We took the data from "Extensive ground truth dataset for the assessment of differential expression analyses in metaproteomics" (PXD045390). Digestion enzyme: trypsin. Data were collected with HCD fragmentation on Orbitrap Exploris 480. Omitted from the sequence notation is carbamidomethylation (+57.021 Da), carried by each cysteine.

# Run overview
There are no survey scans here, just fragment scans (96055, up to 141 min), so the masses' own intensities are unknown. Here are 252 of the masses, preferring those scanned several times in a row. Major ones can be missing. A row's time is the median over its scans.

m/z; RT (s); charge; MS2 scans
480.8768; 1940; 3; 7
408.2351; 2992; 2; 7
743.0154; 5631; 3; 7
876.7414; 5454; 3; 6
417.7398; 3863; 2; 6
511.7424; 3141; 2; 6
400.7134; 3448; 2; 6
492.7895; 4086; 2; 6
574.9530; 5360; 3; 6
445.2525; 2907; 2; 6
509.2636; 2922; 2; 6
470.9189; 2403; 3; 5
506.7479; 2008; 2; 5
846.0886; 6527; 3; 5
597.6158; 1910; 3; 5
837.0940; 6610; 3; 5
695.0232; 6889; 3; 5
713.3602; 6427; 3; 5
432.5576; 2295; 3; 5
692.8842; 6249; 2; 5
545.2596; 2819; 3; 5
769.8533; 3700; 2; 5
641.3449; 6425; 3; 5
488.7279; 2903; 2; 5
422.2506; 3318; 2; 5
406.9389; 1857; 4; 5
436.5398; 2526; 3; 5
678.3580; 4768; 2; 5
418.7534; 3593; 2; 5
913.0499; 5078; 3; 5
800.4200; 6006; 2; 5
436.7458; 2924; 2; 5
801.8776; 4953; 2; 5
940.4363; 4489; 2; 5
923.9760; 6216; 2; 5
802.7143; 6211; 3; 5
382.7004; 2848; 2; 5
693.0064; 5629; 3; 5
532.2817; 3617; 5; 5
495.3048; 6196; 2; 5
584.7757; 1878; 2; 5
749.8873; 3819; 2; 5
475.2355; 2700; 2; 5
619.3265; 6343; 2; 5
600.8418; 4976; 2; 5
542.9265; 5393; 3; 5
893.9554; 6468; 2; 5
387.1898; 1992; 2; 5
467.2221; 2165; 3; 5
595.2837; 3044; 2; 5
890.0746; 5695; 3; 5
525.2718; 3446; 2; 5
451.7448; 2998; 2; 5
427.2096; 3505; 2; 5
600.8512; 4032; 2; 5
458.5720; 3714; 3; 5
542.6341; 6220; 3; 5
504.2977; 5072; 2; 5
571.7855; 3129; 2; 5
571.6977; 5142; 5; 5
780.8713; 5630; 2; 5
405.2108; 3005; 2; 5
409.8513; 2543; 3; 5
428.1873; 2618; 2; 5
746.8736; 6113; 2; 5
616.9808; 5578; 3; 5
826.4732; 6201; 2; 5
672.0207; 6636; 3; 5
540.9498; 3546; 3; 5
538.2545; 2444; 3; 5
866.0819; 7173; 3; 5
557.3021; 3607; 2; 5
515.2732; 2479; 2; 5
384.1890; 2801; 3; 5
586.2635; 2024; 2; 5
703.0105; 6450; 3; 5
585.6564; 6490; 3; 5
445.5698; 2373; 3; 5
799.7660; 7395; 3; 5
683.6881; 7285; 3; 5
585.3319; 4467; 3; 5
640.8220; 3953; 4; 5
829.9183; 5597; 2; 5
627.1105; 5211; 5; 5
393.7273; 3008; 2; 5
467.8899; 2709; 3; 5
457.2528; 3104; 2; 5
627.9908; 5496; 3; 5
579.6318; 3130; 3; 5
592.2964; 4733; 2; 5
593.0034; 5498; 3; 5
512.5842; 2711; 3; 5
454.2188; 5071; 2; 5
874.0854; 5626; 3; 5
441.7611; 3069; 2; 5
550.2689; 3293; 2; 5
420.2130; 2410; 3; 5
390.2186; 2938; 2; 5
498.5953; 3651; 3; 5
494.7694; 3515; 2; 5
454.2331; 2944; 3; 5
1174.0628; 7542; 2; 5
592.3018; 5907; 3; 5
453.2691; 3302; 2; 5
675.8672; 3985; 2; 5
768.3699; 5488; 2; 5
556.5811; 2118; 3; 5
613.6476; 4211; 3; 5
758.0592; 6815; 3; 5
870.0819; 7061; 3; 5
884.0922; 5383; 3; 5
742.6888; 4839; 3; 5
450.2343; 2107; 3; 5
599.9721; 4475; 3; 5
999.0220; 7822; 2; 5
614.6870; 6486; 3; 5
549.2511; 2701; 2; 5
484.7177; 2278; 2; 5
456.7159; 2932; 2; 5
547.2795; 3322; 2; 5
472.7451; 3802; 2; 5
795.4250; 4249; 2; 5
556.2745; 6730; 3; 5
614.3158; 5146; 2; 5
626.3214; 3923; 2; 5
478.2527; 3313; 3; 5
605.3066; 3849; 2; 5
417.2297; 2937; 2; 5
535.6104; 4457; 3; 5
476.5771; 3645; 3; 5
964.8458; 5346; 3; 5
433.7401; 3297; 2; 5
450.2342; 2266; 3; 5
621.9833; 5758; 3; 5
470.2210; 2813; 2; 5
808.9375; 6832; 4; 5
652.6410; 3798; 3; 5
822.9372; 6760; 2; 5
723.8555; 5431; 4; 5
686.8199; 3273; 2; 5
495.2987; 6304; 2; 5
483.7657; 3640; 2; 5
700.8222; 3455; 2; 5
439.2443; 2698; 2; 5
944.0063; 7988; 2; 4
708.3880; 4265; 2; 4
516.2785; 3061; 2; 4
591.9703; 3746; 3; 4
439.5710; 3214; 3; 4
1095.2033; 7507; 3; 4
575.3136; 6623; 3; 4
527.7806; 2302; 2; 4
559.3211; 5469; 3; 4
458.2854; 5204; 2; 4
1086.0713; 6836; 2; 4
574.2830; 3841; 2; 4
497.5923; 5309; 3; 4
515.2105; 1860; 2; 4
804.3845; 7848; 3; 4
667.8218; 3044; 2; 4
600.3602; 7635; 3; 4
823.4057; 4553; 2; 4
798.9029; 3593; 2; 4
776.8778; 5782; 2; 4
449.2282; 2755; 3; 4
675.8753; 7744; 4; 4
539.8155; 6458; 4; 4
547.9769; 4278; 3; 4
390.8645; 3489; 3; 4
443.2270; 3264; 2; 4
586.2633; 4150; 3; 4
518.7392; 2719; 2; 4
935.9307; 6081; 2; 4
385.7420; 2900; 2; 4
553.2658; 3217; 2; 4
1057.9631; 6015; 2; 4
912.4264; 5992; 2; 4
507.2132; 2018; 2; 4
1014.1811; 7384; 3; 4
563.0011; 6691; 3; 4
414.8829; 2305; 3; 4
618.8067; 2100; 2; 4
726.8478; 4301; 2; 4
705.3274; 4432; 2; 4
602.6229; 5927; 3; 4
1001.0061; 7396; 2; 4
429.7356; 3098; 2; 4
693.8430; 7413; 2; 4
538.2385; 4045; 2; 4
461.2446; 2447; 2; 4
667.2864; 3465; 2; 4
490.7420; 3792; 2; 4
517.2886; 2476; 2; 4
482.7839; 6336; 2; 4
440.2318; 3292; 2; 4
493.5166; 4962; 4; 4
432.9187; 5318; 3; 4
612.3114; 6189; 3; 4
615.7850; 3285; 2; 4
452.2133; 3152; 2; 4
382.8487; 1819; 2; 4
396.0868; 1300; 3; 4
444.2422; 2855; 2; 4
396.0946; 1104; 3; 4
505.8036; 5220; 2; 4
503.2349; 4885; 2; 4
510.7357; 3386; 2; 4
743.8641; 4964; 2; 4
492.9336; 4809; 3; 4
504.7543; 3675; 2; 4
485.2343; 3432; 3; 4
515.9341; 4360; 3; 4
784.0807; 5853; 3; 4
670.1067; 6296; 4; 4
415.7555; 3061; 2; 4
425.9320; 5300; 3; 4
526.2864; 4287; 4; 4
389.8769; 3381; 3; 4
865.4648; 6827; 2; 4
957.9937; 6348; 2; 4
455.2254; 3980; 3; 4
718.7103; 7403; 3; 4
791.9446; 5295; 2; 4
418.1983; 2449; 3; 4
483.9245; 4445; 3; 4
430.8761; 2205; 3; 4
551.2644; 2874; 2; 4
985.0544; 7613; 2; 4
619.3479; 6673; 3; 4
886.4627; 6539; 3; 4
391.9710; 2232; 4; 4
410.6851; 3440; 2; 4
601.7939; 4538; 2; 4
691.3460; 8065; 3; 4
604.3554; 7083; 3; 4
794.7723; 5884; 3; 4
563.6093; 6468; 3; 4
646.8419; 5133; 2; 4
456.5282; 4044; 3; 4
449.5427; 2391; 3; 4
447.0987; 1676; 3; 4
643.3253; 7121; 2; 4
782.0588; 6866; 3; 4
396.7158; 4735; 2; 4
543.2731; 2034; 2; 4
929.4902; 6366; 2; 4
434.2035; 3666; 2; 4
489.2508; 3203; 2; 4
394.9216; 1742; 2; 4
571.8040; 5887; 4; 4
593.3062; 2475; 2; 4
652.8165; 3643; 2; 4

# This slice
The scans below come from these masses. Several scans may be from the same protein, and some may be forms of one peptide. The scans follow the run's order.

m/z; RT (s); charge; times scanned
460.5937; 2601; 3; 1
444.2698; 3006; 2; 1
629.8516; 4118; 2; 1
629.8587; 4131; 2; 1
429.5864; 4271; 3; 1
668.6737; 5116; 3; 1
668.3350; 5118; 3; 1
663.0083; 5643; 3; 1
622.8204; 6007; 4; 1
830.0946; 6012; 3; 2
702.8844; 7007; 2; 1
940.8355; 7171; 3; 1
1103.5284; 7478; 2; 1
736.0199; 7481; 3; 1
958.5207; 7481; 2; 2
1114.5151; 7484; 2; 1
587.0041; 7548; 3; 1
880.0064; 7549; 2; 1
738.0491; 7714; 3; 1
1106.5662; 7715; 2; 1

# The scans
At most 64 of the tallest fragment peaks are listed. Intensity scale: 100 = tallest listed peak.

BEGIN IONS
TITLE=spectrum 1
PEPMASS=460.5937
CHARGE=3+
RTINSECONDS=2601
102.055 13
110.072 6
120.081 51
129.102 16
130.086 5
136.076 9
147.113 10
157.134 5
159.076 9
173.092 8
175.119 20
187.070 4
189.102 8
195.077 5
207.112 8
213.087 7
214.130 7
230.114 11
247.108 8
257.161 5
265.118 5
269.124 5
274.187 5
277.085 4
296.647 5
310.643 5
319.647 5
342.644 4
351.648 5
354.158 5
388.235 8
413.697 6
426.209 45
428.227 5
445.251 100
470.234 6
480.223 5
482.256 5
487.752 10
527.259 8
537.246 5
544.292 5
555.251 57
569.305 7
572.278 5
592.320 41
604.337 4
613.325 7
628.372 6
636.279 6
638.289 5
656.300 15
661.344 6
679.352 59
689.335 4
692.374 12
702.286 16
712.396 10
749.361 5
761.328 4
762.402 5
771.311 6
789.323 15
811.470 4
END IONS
Annotation: none
First choice: no reliable match
Part of the spectrum fits: RGPDEM[Oxidation]SFGNVR (3+, m/z 460.88): 175.119 is y1; 214.130 is b2; 274.187 is y2; 426.209 is b4; 445.251 is y4; 555.251 is b5; 592.320 is y5; 679.352 is y6; 702.286 is b6; 789.323 is b7

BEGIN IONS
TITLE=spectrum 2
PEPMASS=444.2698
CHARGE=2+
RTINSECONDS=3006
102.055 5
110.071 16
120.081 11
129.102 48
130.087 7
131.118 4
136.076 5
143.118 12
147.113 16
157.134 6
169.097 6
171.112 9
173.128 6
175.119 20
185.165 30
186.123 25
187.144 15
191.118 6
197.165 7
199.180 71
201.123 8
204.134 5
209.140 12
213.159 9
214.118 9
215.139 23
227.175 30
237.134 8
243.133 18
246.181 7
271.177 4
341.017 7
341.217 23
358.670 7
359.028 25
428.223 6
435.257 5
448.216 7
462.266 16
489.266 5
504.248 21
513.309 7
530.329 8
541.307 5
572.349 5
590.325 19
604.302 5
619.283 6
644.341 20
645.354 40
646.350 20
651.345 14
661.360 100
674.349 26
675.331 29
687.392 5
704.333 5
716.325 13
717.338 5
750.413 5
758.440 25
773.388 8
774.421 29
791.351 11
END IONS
Annotation: 661.360 is y6; 199.180 is a2; 227.175 is b2; 175.119 is y1; 644.341 is y6-NH3; 590.325 is y5; 462.266 is y4; 271.177 is y2-NH3
First choice: LLAQSSLR (90%)

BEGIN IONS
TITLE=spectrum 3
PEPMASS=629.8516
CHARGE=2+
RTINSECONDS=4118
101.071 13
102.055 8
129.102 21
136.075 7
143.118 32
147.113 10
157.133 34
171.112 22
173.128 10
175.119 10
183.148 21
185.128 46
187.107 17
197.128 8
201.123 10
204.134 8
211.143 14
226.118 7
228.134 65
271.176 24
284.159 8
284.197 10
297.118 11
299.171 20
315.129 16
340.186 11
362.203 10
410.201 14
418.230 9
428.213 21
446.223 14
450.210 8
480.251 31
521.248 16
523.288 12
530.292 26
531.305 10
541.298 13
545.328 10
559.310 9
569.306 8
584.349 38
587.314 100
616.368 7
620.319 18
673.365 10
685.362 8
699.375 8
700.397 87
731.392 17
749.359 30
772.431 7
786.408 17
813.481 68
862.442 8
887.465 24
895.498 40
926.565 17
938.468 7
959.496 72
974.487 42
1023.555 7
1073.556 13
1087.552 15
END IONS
Annotation: 587.314 is y7; 700.397 is y8; 813.481 is y9; 530.292 is y6; 129.102 is y1-H2O; 428.213 is b5-H2O; 926.565 is y10; 187.107 is y2-NH3; 315.129 is b4-H2O; 446.223 is b5; 541.298 is b6-H2O; 147.113 is y1; 284.197 is int ILG; 362.203 is y4; 559.310 is b6; 418.230 is a5; 569.306 is y7-H2O; 204.134 is y2; 226.118 is int GPA
First choice: GSSTLILGPAGTGK (99%)
Likely co-fragmented peptide: AVGAPIEVAGM[Oxidation]AR (2+, m/z 629.34): 171.112 is b2; 175.119 is y1; 228.134 is b3; 299.171 is b4; 450.210 is y4; 521.248 is y5; 620.319 is y6; 749.359 is y7; 862.442 is y8; 959.496 is y9; 1087.552 is y11

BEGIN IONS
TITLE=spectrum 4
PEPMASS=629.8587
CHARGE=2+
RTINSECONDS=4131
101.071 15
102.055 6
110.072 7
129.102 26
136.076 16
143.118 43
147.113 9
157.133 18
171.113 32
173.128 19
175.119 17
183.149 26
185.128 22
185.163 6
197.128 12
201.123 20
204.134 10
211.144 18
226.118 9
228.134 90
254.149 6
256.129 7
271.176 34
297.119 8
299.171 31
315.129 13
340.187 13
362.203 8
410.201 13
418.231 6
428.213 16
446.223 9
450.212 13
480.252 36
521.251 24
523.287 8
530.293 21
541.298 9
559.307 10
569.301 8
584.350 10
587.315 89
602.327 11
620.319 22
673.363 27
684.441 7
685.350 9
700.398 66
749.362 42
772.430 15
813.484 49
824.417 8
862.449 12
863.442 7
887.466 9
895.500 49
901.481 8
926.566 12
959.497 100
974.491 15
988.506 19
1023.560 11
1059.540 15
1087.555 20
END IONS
Same precursor as scan 3 and at about the same time. Shared peaks include scan 3's y1, y2, y4, y6, y7, y8, y9 and y10.
Annotation: 587.315 is y7; 700.398 is y8; 813.484 is y9; 129.102 is y1-H2O; 530.293 is y6; 428.213 is b5-H2O; 315.129 is b4-H2O; 926.566 is y10; 204.134 is y2; 559.307 is b6; 147.113 is y1; 541.298 is b6-H2O; 446.223 is b5; 226.118 is int GPA; 362.203 is y4; 569.301 is y7-H2O; 418.231 is a5
First choice: GSSTLILGPAGTGK (90%)
Likely co-fragmented peptide: AVGAPIEVAGM[Oxidation]AR (2+, m/z 629.34): 171.113 is b2; 175.119 is y1; 228.134 is b3; 299.171 is b4; 450.212 is y4; 521.251 is y5; 620.319 is y6; 749.362 is y7; 862.449 is y8; 959.497 is y9; 1087.555 is y11

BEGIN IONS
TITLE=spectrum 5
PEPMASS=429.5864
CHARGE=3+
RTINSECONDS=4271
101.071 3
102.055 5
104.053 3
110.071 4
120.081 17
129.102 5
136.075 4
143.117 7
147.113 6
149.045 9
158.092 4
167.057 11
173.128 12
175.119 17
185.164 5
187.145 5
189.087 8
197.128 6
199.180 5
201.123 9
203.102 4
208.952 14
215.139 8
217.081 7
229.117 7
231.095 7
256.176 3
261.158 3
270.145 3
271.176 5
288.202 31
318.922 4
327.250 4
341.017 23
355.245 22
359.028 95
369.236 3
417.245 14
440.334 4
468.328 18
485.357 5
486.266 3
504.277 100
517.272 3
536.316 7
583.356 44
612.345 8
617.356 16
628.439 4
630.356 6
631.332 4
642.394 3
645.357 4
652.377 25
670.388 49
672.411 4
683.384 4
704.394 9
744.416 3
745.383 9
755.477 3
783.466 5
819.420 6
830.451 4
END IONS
Annotation: 504.277 is y4; 670.388 is b6; 583.356 is b5; 288.202 is y2; 652.377 is b6-H2O; 355.245 is b3; 468.328 is b4; 120.081 is b2-NH3²⁺; 175.119 is y1; 617.356 is y5; 417.245 is y3; 173.128 is int SL-CO; 704.394 is y6; 201.123 is int SL; 189.087 is int SE-CO; 229.117 is int LD; 217.081 is int SE; 819.420 is y7; 783.466 is b7; 271.176 is y2-NH3; 102.055 is imm E; 440.334 is a4; 158.092 is y1-NH3; 327.250 is a3; 755.477 is a7; 486.266 is y4-H2O; 642.394 is a6; 256.176 is b2
First choice: RVVLDSLSEIR (99%)

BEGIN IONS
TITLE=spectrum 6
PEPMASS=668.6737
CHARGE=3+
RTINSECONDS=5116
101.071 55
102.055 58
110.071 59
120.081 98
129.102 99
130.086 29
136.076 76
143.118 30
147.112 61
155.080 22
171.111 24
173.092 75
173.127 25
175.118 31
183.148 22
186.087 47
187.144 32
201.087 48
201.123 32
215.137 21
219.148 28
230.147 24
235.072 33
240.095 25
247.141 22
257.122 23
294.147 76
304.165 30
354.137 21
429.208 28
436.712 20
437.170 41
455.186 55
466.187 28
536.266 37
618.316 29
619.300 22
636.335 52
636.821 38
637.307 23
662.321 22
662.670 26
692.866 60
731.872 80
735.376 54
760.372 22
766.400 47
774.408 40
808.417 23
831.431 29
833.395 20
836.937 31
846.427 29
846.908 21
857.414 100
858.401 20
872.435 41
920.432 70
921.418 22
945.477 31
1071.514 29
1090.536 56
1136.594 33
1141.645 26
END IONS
Annotation: 129.102 is y1-H2O; 120.081 is imm F; 294.147 is y2; 920.432 is b18-NH3²⁺; 147.112 is y1; 692.866 is y13²⁺; 110.071 is imm H; 101.071 is a1; 455.186 is b5-NH3; 735.376 is y7; 636.335 is y12²⁺; 186.087 is b2; 766.400 is y14²⁺; 872.435 is y8; 536.266 is y10²⁺; 201.123 is int TV; 143.118 is int VA-CO; 1071.514 is y10; 130.086 is y1-NH3; 846.427 is b17-H2O²⁺; 466.187 is y4; 662.670 is p-NH3³⁺; 173.127 is int TV-CO; 240.095 is b3-NH3; 171.111 is int VA; 257.122 is b3; 808.417 is y15-NH3²⁺; 354.137 is b4-NH3; 846.908 is b17-NH3²⁺; 436.712 is y8²⁺
First choice: QGANTFLTVAQHGLVGDM[Oxidation]K picked at isotope +1 (99%)

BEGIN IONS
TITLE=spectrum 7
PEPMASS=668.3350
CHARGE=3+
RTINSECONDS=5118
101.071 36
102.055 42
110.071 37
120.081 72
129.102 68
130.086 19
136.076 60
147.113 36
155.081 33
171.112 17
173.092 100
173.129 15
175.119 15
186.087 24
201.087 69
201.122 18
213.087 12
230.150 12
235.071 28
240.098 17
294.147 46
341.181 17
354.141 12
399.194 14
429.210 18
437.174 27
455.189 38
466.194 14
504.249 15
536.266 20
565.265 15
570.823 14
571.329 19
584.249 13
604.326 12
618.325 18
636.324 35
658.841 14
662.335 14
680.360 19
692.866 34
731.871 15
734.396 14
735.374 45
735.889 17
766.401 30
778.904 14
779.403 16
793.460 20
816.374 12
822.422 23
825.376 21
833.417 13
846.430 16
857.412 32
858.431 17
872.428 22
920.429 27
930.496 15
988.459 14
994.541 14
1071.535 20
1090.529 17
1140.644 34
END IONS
Annotation: 120.081 is imm F; 129.102 is y1-H2O; 294.147 is y2; 735.374 is y7; 455.189 is b5-NH3; 110.071 is imm H; 147.113 is y1; 101.071 is a1; 636.324 is y12²⁺; 692.866 is y13²⁺; 766.401 is y14²⁺; 186.087 is b2; 872.428 is y8; 1071.535 is y10; 536.266 is y10²⁺; 130.086 is y1-NH3; 201.122 is int TV; 171.112 is int VA; 240.098 is b3-NH3; 846.430 is b17-H2O²⁺; 173.129 is int TV-CO; 565.265 is y5; 662.335 is p-H2O³⁺; 466.194 is y4; 833.417 is b8; 230.150 is y2-CH4SO; 354.141 is b4-NH3; 604.326 is y12-CH4SO²⁺
First choice: QGANTFLTVAQHGLVGDM[Oxidation]K (99%)

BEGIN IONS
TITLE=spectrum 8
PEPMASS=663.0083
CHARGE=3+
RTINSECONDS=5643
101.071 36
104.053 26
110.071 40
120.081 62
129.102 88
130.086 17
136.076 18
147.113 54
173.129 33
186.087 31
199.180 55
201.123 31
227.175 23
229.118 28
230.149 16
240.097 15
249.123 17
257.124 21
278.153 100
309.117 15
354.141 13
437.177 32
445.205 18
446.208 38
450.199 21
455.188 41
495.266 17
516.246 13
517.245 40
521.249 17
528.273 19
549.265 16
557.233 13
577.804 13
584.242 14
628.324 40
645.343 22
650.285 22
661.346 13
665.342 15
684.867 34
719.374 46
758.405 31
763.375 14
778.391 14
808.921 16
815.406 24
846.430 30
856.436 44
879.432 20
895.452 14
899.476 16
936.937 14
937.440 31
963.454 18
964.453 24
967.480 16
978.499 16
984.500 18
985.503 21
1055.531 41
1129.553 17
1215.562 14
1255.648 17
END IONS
Compared with scan 7, this peptide measures about 15.98 Da lighter. The peaks in common include that scan's b2 and y1. Shifted by that mass, divided by the ion's charge: scan 7's y8 to 856.436, y10²⁺ to 528.273, y12²⁺ to 628.324, y13²⁺ to 684.867, y14²⁺ to 758.405.
Annotation: 278.153 is y2; 129.102 is y1-H2O; 120.081 is imm F; 147.113 is y1; 719.374 is y7; 856.436 is y8; 455.188 is b5-NH3; 1055.531 is y10; 110.071 is imm H; 628.324 is y12²⁺; 101.071 is a1; 684.867 is y13²⁺; 173.129 is int TV-CO; 201.123 is int TV; 758.405 is y14²⁺; 186.087 is b2; 846.430 is b17-H2O²⁺; 104.053 is imm M; 815.406 is b8-H2O; 257.124 is b3; 450.199 is y4; 985.503 is b10-H2O; 528.273 is y10²⁺; 984.500 is y9; 249.123 is int TF; 130.086 is y1-NH3; 1255.648 is y12; 967.480 is y9-NH3; 808.921 is y15²⁺; 549.265 is y5; 240.097 is b3-NH3; 354.141 is b4-NH3; 577.804 is y11²⁺
First choice: QGANTFLTVAQHGLVGDMK (99%)

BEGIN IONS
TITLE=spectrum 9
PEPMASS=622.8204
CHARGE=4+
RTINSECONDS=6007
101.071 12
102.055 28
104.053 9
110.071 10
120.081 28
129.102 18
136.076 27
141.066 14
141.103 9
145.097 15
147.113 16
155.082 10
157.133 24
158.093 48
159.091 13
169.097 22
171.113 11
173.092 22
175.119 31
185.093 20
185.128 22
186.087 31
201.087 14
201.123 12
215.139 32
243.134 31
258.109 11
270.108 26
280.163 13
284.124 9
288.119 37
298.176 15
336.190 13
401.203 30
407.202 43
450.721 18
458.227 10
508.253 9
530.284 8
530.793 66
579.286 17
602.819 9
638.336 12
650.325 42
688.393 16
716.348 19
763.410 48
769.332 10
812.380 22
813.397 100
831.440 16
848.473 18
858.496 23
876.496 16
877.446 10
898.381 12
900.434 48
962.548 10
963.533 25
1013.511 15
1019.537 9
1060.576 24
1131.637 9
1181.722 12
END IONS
Annotation: 813.397 is y7; 158.093 is a2; 900.434 is y8; 407.202 is y7²⁺; 186.087 is b2; 175.119 is y1; 401.203 is int AELS; 120.081 is imm F; 102.055 is imm E; 716.348 is y6; 450.721 is y8²⁺; 831.440 is b8-NH3; 298.176 is int LSP; 1013.511 is y9; 280.163 is int LSP-H2O; 638.336 is b12²⁺; 101.071 is imm Q; 258.109 is int DAA; 110.071 is imm H; 284.124 is int PGE; 602.819 is b11²⁺; 508.253 is int HIEQ; 530.284 is y4
First choice: NAGLIHIEQLDAAELSPGEFAHR (90%)

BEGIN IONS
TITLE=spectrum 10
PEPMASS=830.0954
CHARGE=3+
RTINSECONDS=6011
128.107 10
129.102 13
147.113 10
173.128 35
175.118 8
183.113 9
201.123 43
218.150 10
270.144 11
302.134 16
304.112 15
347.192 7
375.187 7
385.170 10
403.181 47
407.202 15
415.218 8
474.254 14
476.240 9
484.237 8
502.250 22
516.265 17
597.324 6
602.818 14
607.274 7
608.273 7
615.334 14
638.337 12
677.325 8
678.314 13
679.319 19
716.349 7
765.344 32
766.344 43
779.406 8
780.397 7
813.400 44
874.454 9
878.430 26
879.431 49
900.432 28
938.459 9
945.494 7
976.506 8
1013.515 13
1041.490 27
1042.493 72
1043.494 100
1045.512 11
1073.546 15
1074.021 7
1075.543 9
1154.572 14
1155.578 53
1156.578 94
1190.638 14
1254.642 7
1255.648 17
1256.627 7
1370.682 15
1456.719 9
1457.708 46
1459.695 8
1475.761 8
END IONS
The same neutral mass as scan 9, in a different charge state and at about the same time. Recurring here: that scan's b11²⁺, b12²⁺, y1, y6, y7, y7²⁺, y8 and y9.
Annotation: 813.400 is y7; 900.432 is y8; 407.202 is y7²⁺; 602.818 is b11²⁺; 1013.515 is y9; 638.337 is b12²⁺; 175.118 is y1; 716.349 is y6
First choice: NAGLIHIEQLDAAELSPGEFAHR (90%)
Likely co-fragmented peptide: KISTSEEVAQVGTISANGDKQVGLDIAEAMQK (4+, m/z 830.17): 147.113 is y1; 677.325 is y6; 874.454 is b8; 945.494 is b9; 1073.546 is b10; 1075.543 is y10

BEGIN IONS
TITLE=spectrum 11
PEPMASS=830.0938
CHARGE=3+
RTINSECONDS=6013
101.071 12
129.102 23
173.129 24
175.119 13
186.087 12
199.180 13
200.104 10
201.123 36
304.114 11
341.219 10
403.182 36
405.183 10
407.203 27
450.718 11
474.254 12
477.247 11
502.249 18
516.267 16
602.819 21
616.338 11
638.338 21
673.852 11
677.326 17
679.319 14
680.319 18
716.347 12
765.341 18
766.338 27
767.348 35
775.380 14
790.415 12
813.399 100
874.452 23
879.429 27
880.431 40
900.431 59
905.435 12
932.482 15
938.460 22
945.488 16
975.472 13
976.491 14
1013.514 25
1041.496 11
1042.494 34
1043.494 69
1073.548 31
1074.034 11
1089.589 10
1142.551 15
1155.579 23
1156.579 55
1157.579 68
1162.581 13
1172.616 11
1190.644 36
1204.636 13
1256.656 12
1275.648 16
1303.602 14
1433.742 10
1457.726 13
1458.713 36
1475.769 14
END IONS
Same precursor as scan 10 and at about the same time. Recurring here: that scan's b11²⁺, b12²⁺, y1, y6, y7, y7²⁺, y8 and y9.
Annotation: 813.399 is y7; 1157.579 is b22²⁺; 900.431 is y8; 1458.713 is b14-NH3; 407.203 is y7²⁺; 1013.514 is y9; 638.338 is b12²⁺; 602.819 is b11²⁺; 1142.551 is y10; 1457.726 is b14-H2O; 1204.636 is b11; 175.119 is y1; 716.347 is y6; 186.087 is b2; 101.071 is imm Q; 673.852 is b13²⁺; 450.718 is y8²⁺
First choice: NAGLIHIEQLDAAELSPGEFAHR (90%)
Likely co-fragmented peptide: KISTSEEVAQVGTISANGDKQVGLDIAEAMQK (4+, m/z 830.17): 477.247 is y4; 677.326 is y6; 775.380 is b7; 790.415 is y7; 874.452 is b8; 905.435 is y8; 945.488 is b9; 1073.548 is b10; 1172.616 is b11

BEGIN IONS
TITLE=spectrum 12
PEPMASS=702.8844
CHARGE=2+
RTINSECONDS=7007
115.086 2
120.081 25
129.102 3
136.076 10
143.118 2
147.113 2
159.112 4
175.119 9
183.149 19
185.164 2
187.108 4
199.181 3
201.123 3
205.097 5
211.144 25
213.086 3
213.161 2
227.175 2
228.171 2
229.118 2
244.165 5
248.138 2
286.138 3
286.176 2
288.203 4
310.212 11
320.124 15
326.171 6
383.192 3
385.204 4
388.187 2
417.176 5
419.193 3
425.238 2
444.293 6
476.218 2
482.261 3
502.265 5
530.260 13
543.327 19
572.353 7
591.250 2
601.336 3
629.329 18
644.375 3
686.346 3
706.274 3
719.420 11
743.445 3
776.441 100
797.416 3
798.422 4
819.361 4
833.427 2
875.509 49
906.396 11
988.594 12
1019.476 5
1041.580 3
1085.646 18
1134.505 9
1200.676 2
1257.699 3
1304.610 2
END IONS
Annotation: 776.441 is y7; 875.509 is y8; 120.081 is imm F; 211.144 is int PL; 543.327 is y10²⁺; 183.149 is int PL-CO; 1085.646 is y10; 629.329 is b6; 320.124 is b3; 530.260 is b5; 988.594 is y9; 719.420 is y6; 310.212 is int PLV; 175.119 is y1; 572.353 is y5; 444.293 is y4; 326.171 is int DPL; 502.265 is a5; 417.176 is b4; 205.097 is b2; 288.203 is y2; 1257.699 is y12; 383.192 is int GDPL; 213.086 is int DP; 601.336 is a6; 686.346 is b7; 1200.676 is y11; 213.161 is int LV; 425.238 is int DPLV; 185.164 is int LV-CO
First choice: FGDPLVGFQGVLR (99%)
Likely co-fragmented peptide: VGIDLSLDDWDR (2+, m/z 702.35): 591.250 is y4; 706.274 is y5; 819.361 is y6; 906.396 is y7; 1019.476 is y8; 1134.505 is y9; 1304.610 is y11

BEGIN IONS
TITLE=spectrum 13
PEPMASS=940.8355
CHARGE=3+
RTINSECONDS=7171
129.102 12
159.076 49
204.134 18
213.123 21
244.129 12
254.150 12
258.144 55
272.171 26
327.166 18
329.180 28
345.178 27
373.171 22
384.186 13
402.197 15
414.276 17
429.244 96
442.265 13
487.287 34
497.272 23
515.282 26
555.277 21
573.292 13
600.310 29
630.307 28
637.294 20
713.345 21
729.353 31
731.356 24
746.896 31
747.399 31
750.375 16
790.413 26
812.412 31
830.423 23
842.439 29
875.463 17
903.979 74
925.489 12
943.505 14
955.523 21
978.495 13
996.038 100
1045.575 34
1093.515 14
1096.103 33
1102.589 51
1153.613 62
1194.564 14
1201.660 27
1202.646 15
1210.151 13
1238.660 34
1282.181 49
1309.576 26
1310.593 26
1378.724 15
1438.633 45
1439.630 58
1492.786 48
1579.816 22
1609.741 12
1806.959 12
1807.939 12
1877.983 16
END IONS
Annotation: 996.038 is y21²⁺; 429.244 is y5; 903.979 is y19²⁺; 1153.613 is y24²⁺; 258.144 is b3; 1102.589 is y11; 1282.181 is y27²⁺; 159.076 is b2; 1492.786 is y15; 1238.660 is y26²⁺; 487.287 is a6; 1045.575 is y22²⁺; 1096.103 is y23²⁺; 747.399 is y15²⁺ M+1; 812.412 is b9-H2O; 746.896 is y15²⁺; 729.353 is y8; 600.310 is y7; 842.439 is y9; 630.307 is b7; 345.178 is b4; 1201.660 is y12; 790.413 is y16²⁺; 515.282 is b6; 731.356 is b8; 830.423 is b9; 497.272 is b6-H2O; 373.171 is int SGLD; 1579.816 is y16; 955.523 is y10; 713.345 is b8-H2O; 327.166 is b4-H2O; 204.134 is y2; 875.463 is y18²⁺; 1877.983 is y20; 1378.724 is y14-NH3; 402.197 is b5; 943.505 is b10; 384.186 is b5-H2O; 1210.151 is y25²⁺; 925.489 is b10-H2O; 1806.959 is y19; 244.129 is int GVS; 129.102 is y1-H2O
First choice: TGVSGLDTVLAGGLSPGHVFLLEGNPGAGK (99%)
Likely co-fragmented peptide: LSAGIEDTDDLIEDFAR (2+, m/z 940.45): 329.180 is b4; 442.265 is b5; 637.294 is y5; 750.375 is y6; 1093.515 is y9; 1194.564 is y10; 1438.633 is y12

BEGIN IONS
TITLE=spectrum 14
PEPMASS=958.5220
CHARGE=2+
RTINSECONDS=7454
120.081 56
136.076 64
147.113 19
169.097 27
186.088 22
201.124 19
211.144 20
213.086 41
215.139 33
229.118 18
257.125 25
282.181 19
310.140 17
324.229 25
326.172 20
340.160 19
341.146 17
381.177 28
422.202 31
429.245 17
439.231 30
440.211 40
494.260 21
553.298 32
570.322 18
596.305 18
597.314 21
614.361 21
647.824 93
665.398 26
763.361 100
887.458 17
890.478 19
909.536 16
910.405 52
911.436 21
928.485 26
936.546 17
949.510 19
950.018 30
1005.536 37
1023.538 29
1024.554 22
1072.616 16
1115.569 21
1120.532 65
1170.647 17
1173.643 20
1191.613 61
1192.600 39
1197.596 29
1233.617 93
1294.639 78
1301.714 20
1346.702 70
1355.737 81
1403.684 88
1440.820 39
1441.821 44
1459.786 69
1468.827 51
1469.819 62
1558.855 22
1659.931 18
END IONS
Annotation: 1233.617 is y11; 1346.702 is y12; 1459.786 is y13; 1120.532 is y10; 440.211 is b5-NH3; 553.298 is b6-NH3; 439.231 is b5-H2O; 950.018 is p-H2O²⁺ M+1; 665.398 is b7-H2O; 257.125 is b3; 186.088 is b2; 1558.855 is y14; 890.478 is y8; 340.160 is b4-H2O; 147.113 is y1; 949.510 is p-H2O²⁺; 570.322 is b6; 341.146 is b4-NH3
First choice: QGATVLLLDDLTSDVLDK (90%)
Likely co-fragmented peptide: LLDRPDIISFAGGIPDPALFPDQEFK (3+, m/z 957.84): 763.361 is y6; 936.546 is b8; 1170.647 is b10; 1355.737 is b13; 1403.684 is y12

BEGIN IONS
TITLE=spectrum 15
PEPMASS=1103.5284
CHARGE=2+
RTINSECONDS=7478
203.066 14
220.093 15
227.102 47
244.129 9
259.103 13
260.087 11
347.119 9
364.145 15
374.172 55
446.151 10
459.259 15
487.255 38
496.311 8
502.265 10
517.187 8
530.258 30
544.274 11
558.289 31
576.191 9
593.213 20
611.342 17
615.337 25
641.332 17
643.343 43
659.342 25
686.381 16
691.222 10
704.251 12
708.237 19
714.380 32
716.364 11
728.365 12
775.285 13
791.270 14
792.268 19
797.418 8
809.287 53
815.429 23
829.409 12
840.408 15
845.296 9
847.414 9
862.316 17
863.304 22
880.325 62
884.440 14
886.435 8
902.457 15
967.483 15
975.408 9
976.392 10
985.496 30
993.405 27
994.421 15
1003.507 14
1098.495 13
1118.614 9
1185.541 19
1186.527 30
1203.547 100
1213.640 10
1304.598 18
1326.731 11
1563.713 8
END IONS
Annotation: 1203.547 is y13; 880.325 is y10; 374.172 is int PEF; 809.287 is y9; 227.102 is int PE; 643.343 is b6; 487.255 is int PEFI; 714.380 is b7; 558.289 is int PEFIA; 530.258 is b5; 985.496 is b10-H2O; 1186.527 is y13-NH3; 993.405 is y11; 659.342 is int PEFIAT; 815.429 is b8; 863.304 is y10-NH3; 593.213 is y7; 1185.541 is y13-H2O; 708.237 is y8; 792.268 is y9-NH3; 1304.598 is y14; 862.316 is y10-H2O; 611.342 is int PLLATD; 686.381 is a7; 220.093 is y2; 902.457 is b9; 364.145 is y4; 203.066 is y2-NH3; 791.270 is y9-H2O; 1003.507 is b10; 884.440 is b9-H2O; 259.103 is y3-H2O; 1326.731 is b13; 260.087 is y3-NH3; 691.222 is y8-NH3; 976.392 is y11-NH3; 1213.640 is b12; 502.265 is a5; 576.191 is y7-NH3; 347.119 is y4-NH3; 975.408 is y11-H2O; 1563.713 is y17; 496.311 is int PLLAT; 797.418 is b8-H2O
First choice: GVPEFIATSTPLLATDGGDSGNS (99%)

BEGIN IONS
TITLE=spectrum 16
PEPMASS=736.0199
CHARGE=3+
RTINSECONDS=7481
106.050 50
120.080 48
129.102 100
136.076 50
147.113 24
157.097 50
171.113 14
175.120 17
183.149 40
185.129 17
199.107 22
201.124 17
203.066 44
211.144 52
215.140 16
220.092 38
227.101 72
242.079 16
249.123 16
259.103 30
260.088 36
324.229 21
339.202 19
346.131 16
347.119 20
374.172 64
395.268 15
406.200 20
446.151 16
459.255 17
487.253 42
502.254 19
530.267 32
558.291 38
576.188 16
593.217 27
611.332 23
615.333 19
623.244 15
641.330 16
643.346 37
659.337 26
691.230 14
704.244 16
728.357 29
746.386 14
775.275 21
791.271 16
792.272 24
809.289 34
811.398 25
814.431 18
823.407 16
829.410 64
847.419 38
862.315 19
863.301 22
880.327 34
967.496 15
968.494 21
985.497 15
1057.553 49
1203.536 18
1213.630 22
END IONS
Same neutral mass as scan 15, in a different charge state and at about the same time. The peaks in common include scan 15's b5, b6, b12, y2, y7, y9, y10 and y13.
Annotation: 129.102 is a2; 227.101 is int PE; 374.172 is int PEF; 211.144 is int PL; 157.097 is b2; 106.050 is y1; 120.080 is imm F; 203.066 is y2-NH3; 487.253 is int PEFI; 183.149 is int PL-CO; 558.291 is int PEFIA; 220.092 is y2; 643.346 is b6; 260.088 is y3-NH3; 880.327 is y10; 809.289 is y9; 530.267 is b5; 259.103 is y3-H2O; 593.217 is y7; 659.337 is int PEFIAT; 792.272 is y9-NH3; 1213.630 is b12; 863.301 is y10-NH3; 199.107 is int TP; 324.229 is int PLL; 347.119 is y4-NH3; 862.315 is y10-H2O; 1203.536 is y13; 185.129 is int IA; 576.188 is y7-NH3; 791.271 is y9-H2O; 346.131 is y4-H2O; 985.497 is b10-H2O; 395.268 is int PLLA; 171.113 is int TP-CO
First choice: GVPEFIATSTPLLATDGGDSGNS (90%)

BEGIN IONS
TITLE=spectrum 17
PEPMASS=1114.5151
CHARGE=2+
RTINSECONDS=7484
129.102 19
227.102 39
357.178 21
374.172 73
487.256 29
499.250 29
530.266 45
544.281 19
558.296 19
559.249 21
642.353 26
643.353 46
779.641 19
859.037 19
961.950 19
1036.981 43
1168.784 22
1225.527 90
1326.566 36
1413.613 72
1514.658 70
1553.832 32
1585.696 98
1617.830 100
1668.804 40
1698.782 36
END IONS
Annotation: 1617.830 is b16-H2O; 1585.696 is y17; 1225.527 is y13; 374.172 is int PEF; 1413.613 is y15; 1514.658 is y16; 643.353 is b6; 530.266 is b5; 227.102 is int PE; 1326.566 is y14; 1698.782 is y18; 487.256 is int PEFI; 129.102 is a2; 558.296 is int PEFIA
First choice: GVPEFIATSTPLLATDGGDSGNS, carrying a sodium ion in place of a proton (+21.982 Da) at an undetermined site (40%) or other (60%)

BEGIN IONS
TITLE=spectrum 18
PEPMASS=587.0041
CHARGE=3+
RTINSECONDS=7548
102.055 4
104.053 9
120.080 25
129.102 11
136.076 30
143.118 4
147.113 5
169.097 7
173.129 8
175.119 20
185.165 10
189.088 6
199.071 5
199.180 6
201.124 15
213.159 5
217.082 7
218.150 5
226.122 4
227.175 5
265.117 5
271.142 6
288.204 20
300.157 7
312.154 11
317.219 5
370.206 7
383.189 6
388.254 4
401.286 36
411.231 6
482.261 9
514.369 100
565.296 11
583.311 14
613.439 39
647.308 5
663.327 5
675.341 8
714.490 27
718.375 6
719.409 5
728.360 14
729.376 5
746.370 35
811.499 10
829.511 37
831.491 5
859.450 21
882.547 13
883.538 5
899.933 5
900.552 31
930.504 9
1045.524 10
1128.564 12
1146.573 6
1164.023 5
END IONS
Annotation: 514.369 is y4; 613.439 is y5; 829.511 is y7; 401.286 is y3; 746.370 is b7; 900.552 is y8; 136.076 is imm Y; 714.490 is y6; 859.450 is b8; 175.119 is y1; 288.204 is y2; 201.124 is int VT; 583.311 is b6; 728.360 is b7-H2O; 882.547 is y8-H2O; 1128.564 is b11-H2O; 565.296 is b6-H2O; 312.154 is int PVD; 811.499 is y7-H2O; 1045.524 is b10; 185.165 is int VI-CO; 930.504 is b9; 482.261 is b5; 173.129 is int VT-CO; 169.097 is b2; 300.157 is int LAD; 217.082 is int DT; 199.180 is int IL-CO; 383.189 is b4; 1146.573 is b11; 718.375 is a7; 189.088 is int DT-CO; 227.175 is int IL; 199.071 is int DT-H2O; 883.538 is y8-NH3; 213.159 is int VI; 265.117 is int TY
First choice: APVDVTYLADTVILLR (99%)

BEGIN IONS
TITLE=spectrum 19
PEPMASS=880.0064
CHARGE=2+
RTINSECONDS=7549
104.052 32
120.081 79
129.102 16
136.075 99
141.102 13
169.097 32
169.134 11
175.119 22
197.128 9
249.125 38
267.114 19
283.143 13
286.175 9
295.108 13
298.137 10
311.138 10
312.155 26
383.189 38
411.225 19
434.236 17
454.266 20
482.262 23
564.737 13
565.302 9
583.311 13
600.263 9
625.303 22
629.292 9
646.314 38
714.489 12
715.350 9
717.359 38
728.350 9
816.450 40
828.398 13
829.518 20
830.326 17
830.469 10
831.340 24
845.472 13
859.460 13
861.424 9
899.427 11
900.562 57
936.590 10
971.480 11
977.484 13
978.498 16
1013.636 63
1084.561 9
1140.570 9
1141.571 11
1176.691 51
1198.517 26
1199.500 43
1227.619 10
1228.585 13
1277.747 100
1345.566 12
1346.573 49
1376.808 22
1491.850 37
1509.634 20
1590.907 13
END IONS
The same neutral mass as scan 18, at another charge and at about the same time. Recurring here: scan 18's b4, b5, b6, b8, y1, y6, y7 and y8.
Annotation: 1277.747 is y11; 136.075 is imm Y; 1013.636 is y9; 900.562 is y8; 1176.691 is y10; 383.189 is b4; 1491.850 is y13; 169.097 is b2; 312.155 is int PVD; 482.262 is b5; 1376.808 is y12; 175.119 is y1; 829.518 is y7; 454.266 is a5; 411.225 is int PVDV; 141.102 is a2; 1590.907 is y14; 859.460 is b8; 583.311 is b6; 714.489 is y6; 169.134 is int PV-CO; 1227.619 is b12-H2O; 728.350 is b7-H2O; 197.128 is int PV; 565.302 is b6-H2O
First choice: APVDVTYLADTVILLR (99%)

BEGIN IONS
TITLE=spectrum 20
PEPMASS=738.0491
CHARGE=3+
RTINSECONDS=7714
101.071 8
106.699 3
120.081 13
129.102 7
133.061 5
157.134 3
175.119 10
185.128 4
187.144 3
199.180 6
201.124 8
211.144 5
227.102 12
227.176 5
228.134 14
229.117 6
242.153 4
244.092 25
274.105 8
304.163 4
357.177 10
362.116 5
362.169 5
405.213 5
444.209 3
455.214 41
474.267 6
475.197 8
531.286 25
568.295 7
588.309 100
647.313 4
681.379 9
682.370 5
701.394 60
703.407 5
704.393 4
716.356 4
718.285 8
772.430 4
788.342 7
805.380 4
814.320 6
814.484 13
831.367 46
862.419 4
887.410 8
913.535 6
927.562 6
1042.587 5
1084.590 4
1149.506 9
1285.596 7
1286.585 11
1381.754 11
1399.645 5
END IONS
Annotation: 588.309 is y6; 701.394 is y7; 831.367 is b7; 455.214 is int PELD; 531.286 is y5; 244.092 is b2; 228.134 is int NI; 814.484 is y8; 227.102 is int PE; 1381.754 is y13; 175.119 is y1; 357.177 is b3; 681.379 is int PELDLL; 475.197 is int ISCN; 718.285 is b6; 101.071 is imm Q; 201.124 is int IS; 568.295 is int PELDL; 927.562 is y9; 199.180 is int LL-CO; 474.267 is y4; 229.117 is int LD; 1042.587 is y10; 227.176 is int LL; 362.116 is int SCN; 211.144 is int IP; 304.163 is y2; 444.209 is b4
First choice: DQISCNIPELDLLLGGGLER (99%)

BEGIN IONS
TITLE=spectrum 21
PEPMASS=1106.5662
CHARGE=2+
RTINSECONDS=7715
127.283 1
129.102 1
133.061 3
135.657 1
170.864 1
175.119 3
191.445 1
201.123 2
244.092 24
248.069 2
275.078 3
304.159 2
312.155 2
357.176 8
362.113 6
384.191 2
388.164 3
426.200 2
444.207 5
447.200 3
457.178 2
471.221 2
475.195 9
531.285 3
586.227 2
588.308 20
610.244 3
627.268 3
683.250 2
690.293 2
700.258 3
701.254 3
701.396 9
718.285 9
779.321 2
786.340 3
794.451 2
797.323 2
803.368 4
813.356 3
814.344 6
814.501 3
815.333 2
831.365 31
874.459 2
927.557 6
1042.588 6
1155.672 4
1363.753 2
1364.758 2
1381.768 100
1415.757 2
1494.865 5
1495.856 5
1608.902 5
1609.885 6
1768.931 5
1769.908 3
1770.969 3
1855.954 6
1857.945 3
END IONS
The same neutral mass as scan 20, in a different charge state and at about the same time. Recurring here: scan 20's y1, y2, y5, y6, y7, y9, y10 and y13.
Annotation: 1381.768 is y13; 831.365 is b7; 244.092 is b2; 588.308 is y6; 701.396 is y7; 475.195 is int ISCN; 718.285 is b6; 357.176 is b3; 1855.954 is y17; 362.113 is int SCN; 814.344 is b7-NH3; 927.557 is y9; 1042.588 is y10; 444.207 is b4; 1495.856 is y14 M+1; 1494.865 is y14; 1608.902 is y15; 1768.931 is y16; 1155.672 is y11; 803.368 is a7; 701.254 is b6-NH3; 175.119 is y1; 813.356 is b7-H2O; 275.078 is int CN; 388.164 is int CNI; 531.285 is y5; 1364.758 is y13-NH3; 248.069 is int SC; 426.200 is b4-H2O; 586.227 is b5-H2O; 304.159 is y2; 201.123 is int IS; 1363.753 is y13-H2O
First choice: DQISCNIPELDLLLGGGLER (99%)

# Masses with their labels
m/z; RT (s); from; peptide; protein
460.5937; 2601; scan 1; unknown; -
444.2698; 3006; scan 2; LLAQSSLR; non-specific serine/threonine protein kinase (Q1MFQ3)
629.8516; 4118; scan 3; GSSTLILGPAGTGK; non-specific serine/threonine protein kinase (Q1MFQ3)
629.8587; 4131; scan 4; GSSTLILGPAGTGK; non-specific serine/threonine protein kinase (Q1MFQ3)
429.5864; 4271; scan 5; RVVLDSLSEIR; non-specific serine/threonine protein kinase (Q1MFQ3)
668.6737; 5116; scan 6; QGANTFLTVAQHGLVGDM[Oxidation]K picked at isotope +1; non-specific serine/threonine protein kinase (Q1MFQ3)
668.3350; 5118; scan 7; QGANTFLTVAQHGLVGDM[Oxidation]K; non-specific serine/threonine protein kinase (Q1MFQ3)
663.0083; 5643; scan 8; QGANTFLTVAQHGLVGDMK; non-specific serine/threonine protein kinase (Q1MFQ3)
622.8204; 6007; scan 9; NAGLIHIEQLDAAELSPGEFAHR; non-specific serine/threonine protein kinase (Q1MFQ3)
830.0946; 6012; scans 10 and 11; NAGLIHIEQLDAAELSPGEFAHR; non-specific serine/threonine protein kinase (Q1MFQ3)
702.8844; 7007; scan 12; FGDPLVGFQGVLR; non-specific serine/threonine protein kinase (Q1MFQ3)
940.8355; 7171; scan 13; TGVSGLDTVLAGGLSPGHVFLLEGNPGAGK; non-specific serine/threonine protein kinase (Q1MFQ3)
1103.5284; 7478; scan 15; GVPEFIATSTPLLATDGGDSGNS; non-specific serine/threonine protein kinase (Q1MFQ3)
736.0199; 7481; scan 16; GVPEFIATSTPLLATDGGDSGNS; non-specific serine/threonine protein kinase (Q1MFQ3)
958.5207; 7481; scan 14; QGATVLLLDDLTSDVLDK; non-specific serine/threonine protein kinase (Q1MFQ3)
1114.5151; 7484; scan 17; GVPEFIATSTPLLATDGGDSGNS with a sodium ion in place of a proton (+21.982 Da) (unlocalised) (only a guess); non-specific serine/threonine protein kinase (Q1MFQ3), if the peptide is right
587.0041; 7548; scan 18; APVDVTYLADTVILLR; non-specific serine/threonine protein kinase (Q1MFQ3)
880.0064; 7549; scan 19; APVDVTYLADTVILLR; non-specific serine/threonine protein kinase (Q1MFQ3)
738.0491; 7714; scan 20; DQISCNIPELDLLLGGGLER; non-specific serine/threonine protein kinase (Q1MFQ3)
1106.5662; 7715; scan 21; DQISCNIPELDLLLGGGLER; non-specific serine/threonine protein kinase (Q1MFQ3)

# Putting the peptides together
- Scans 2, 3, 4, 5, 6, 7, 8, 9, 10, 11, 12, 13, 14, 15, 16, 18, 19, 20 and 21: 11 peptides of non-specific serine/threonine protein kinase (RL2732, Q1MFQ3, Rhizobium johnstonii). These scans cover residues 12-41, 132-150, 165-182, 250-283, 329-351, 396-430 and 468-503 of its 503 residues. Scan 17 may belong here too.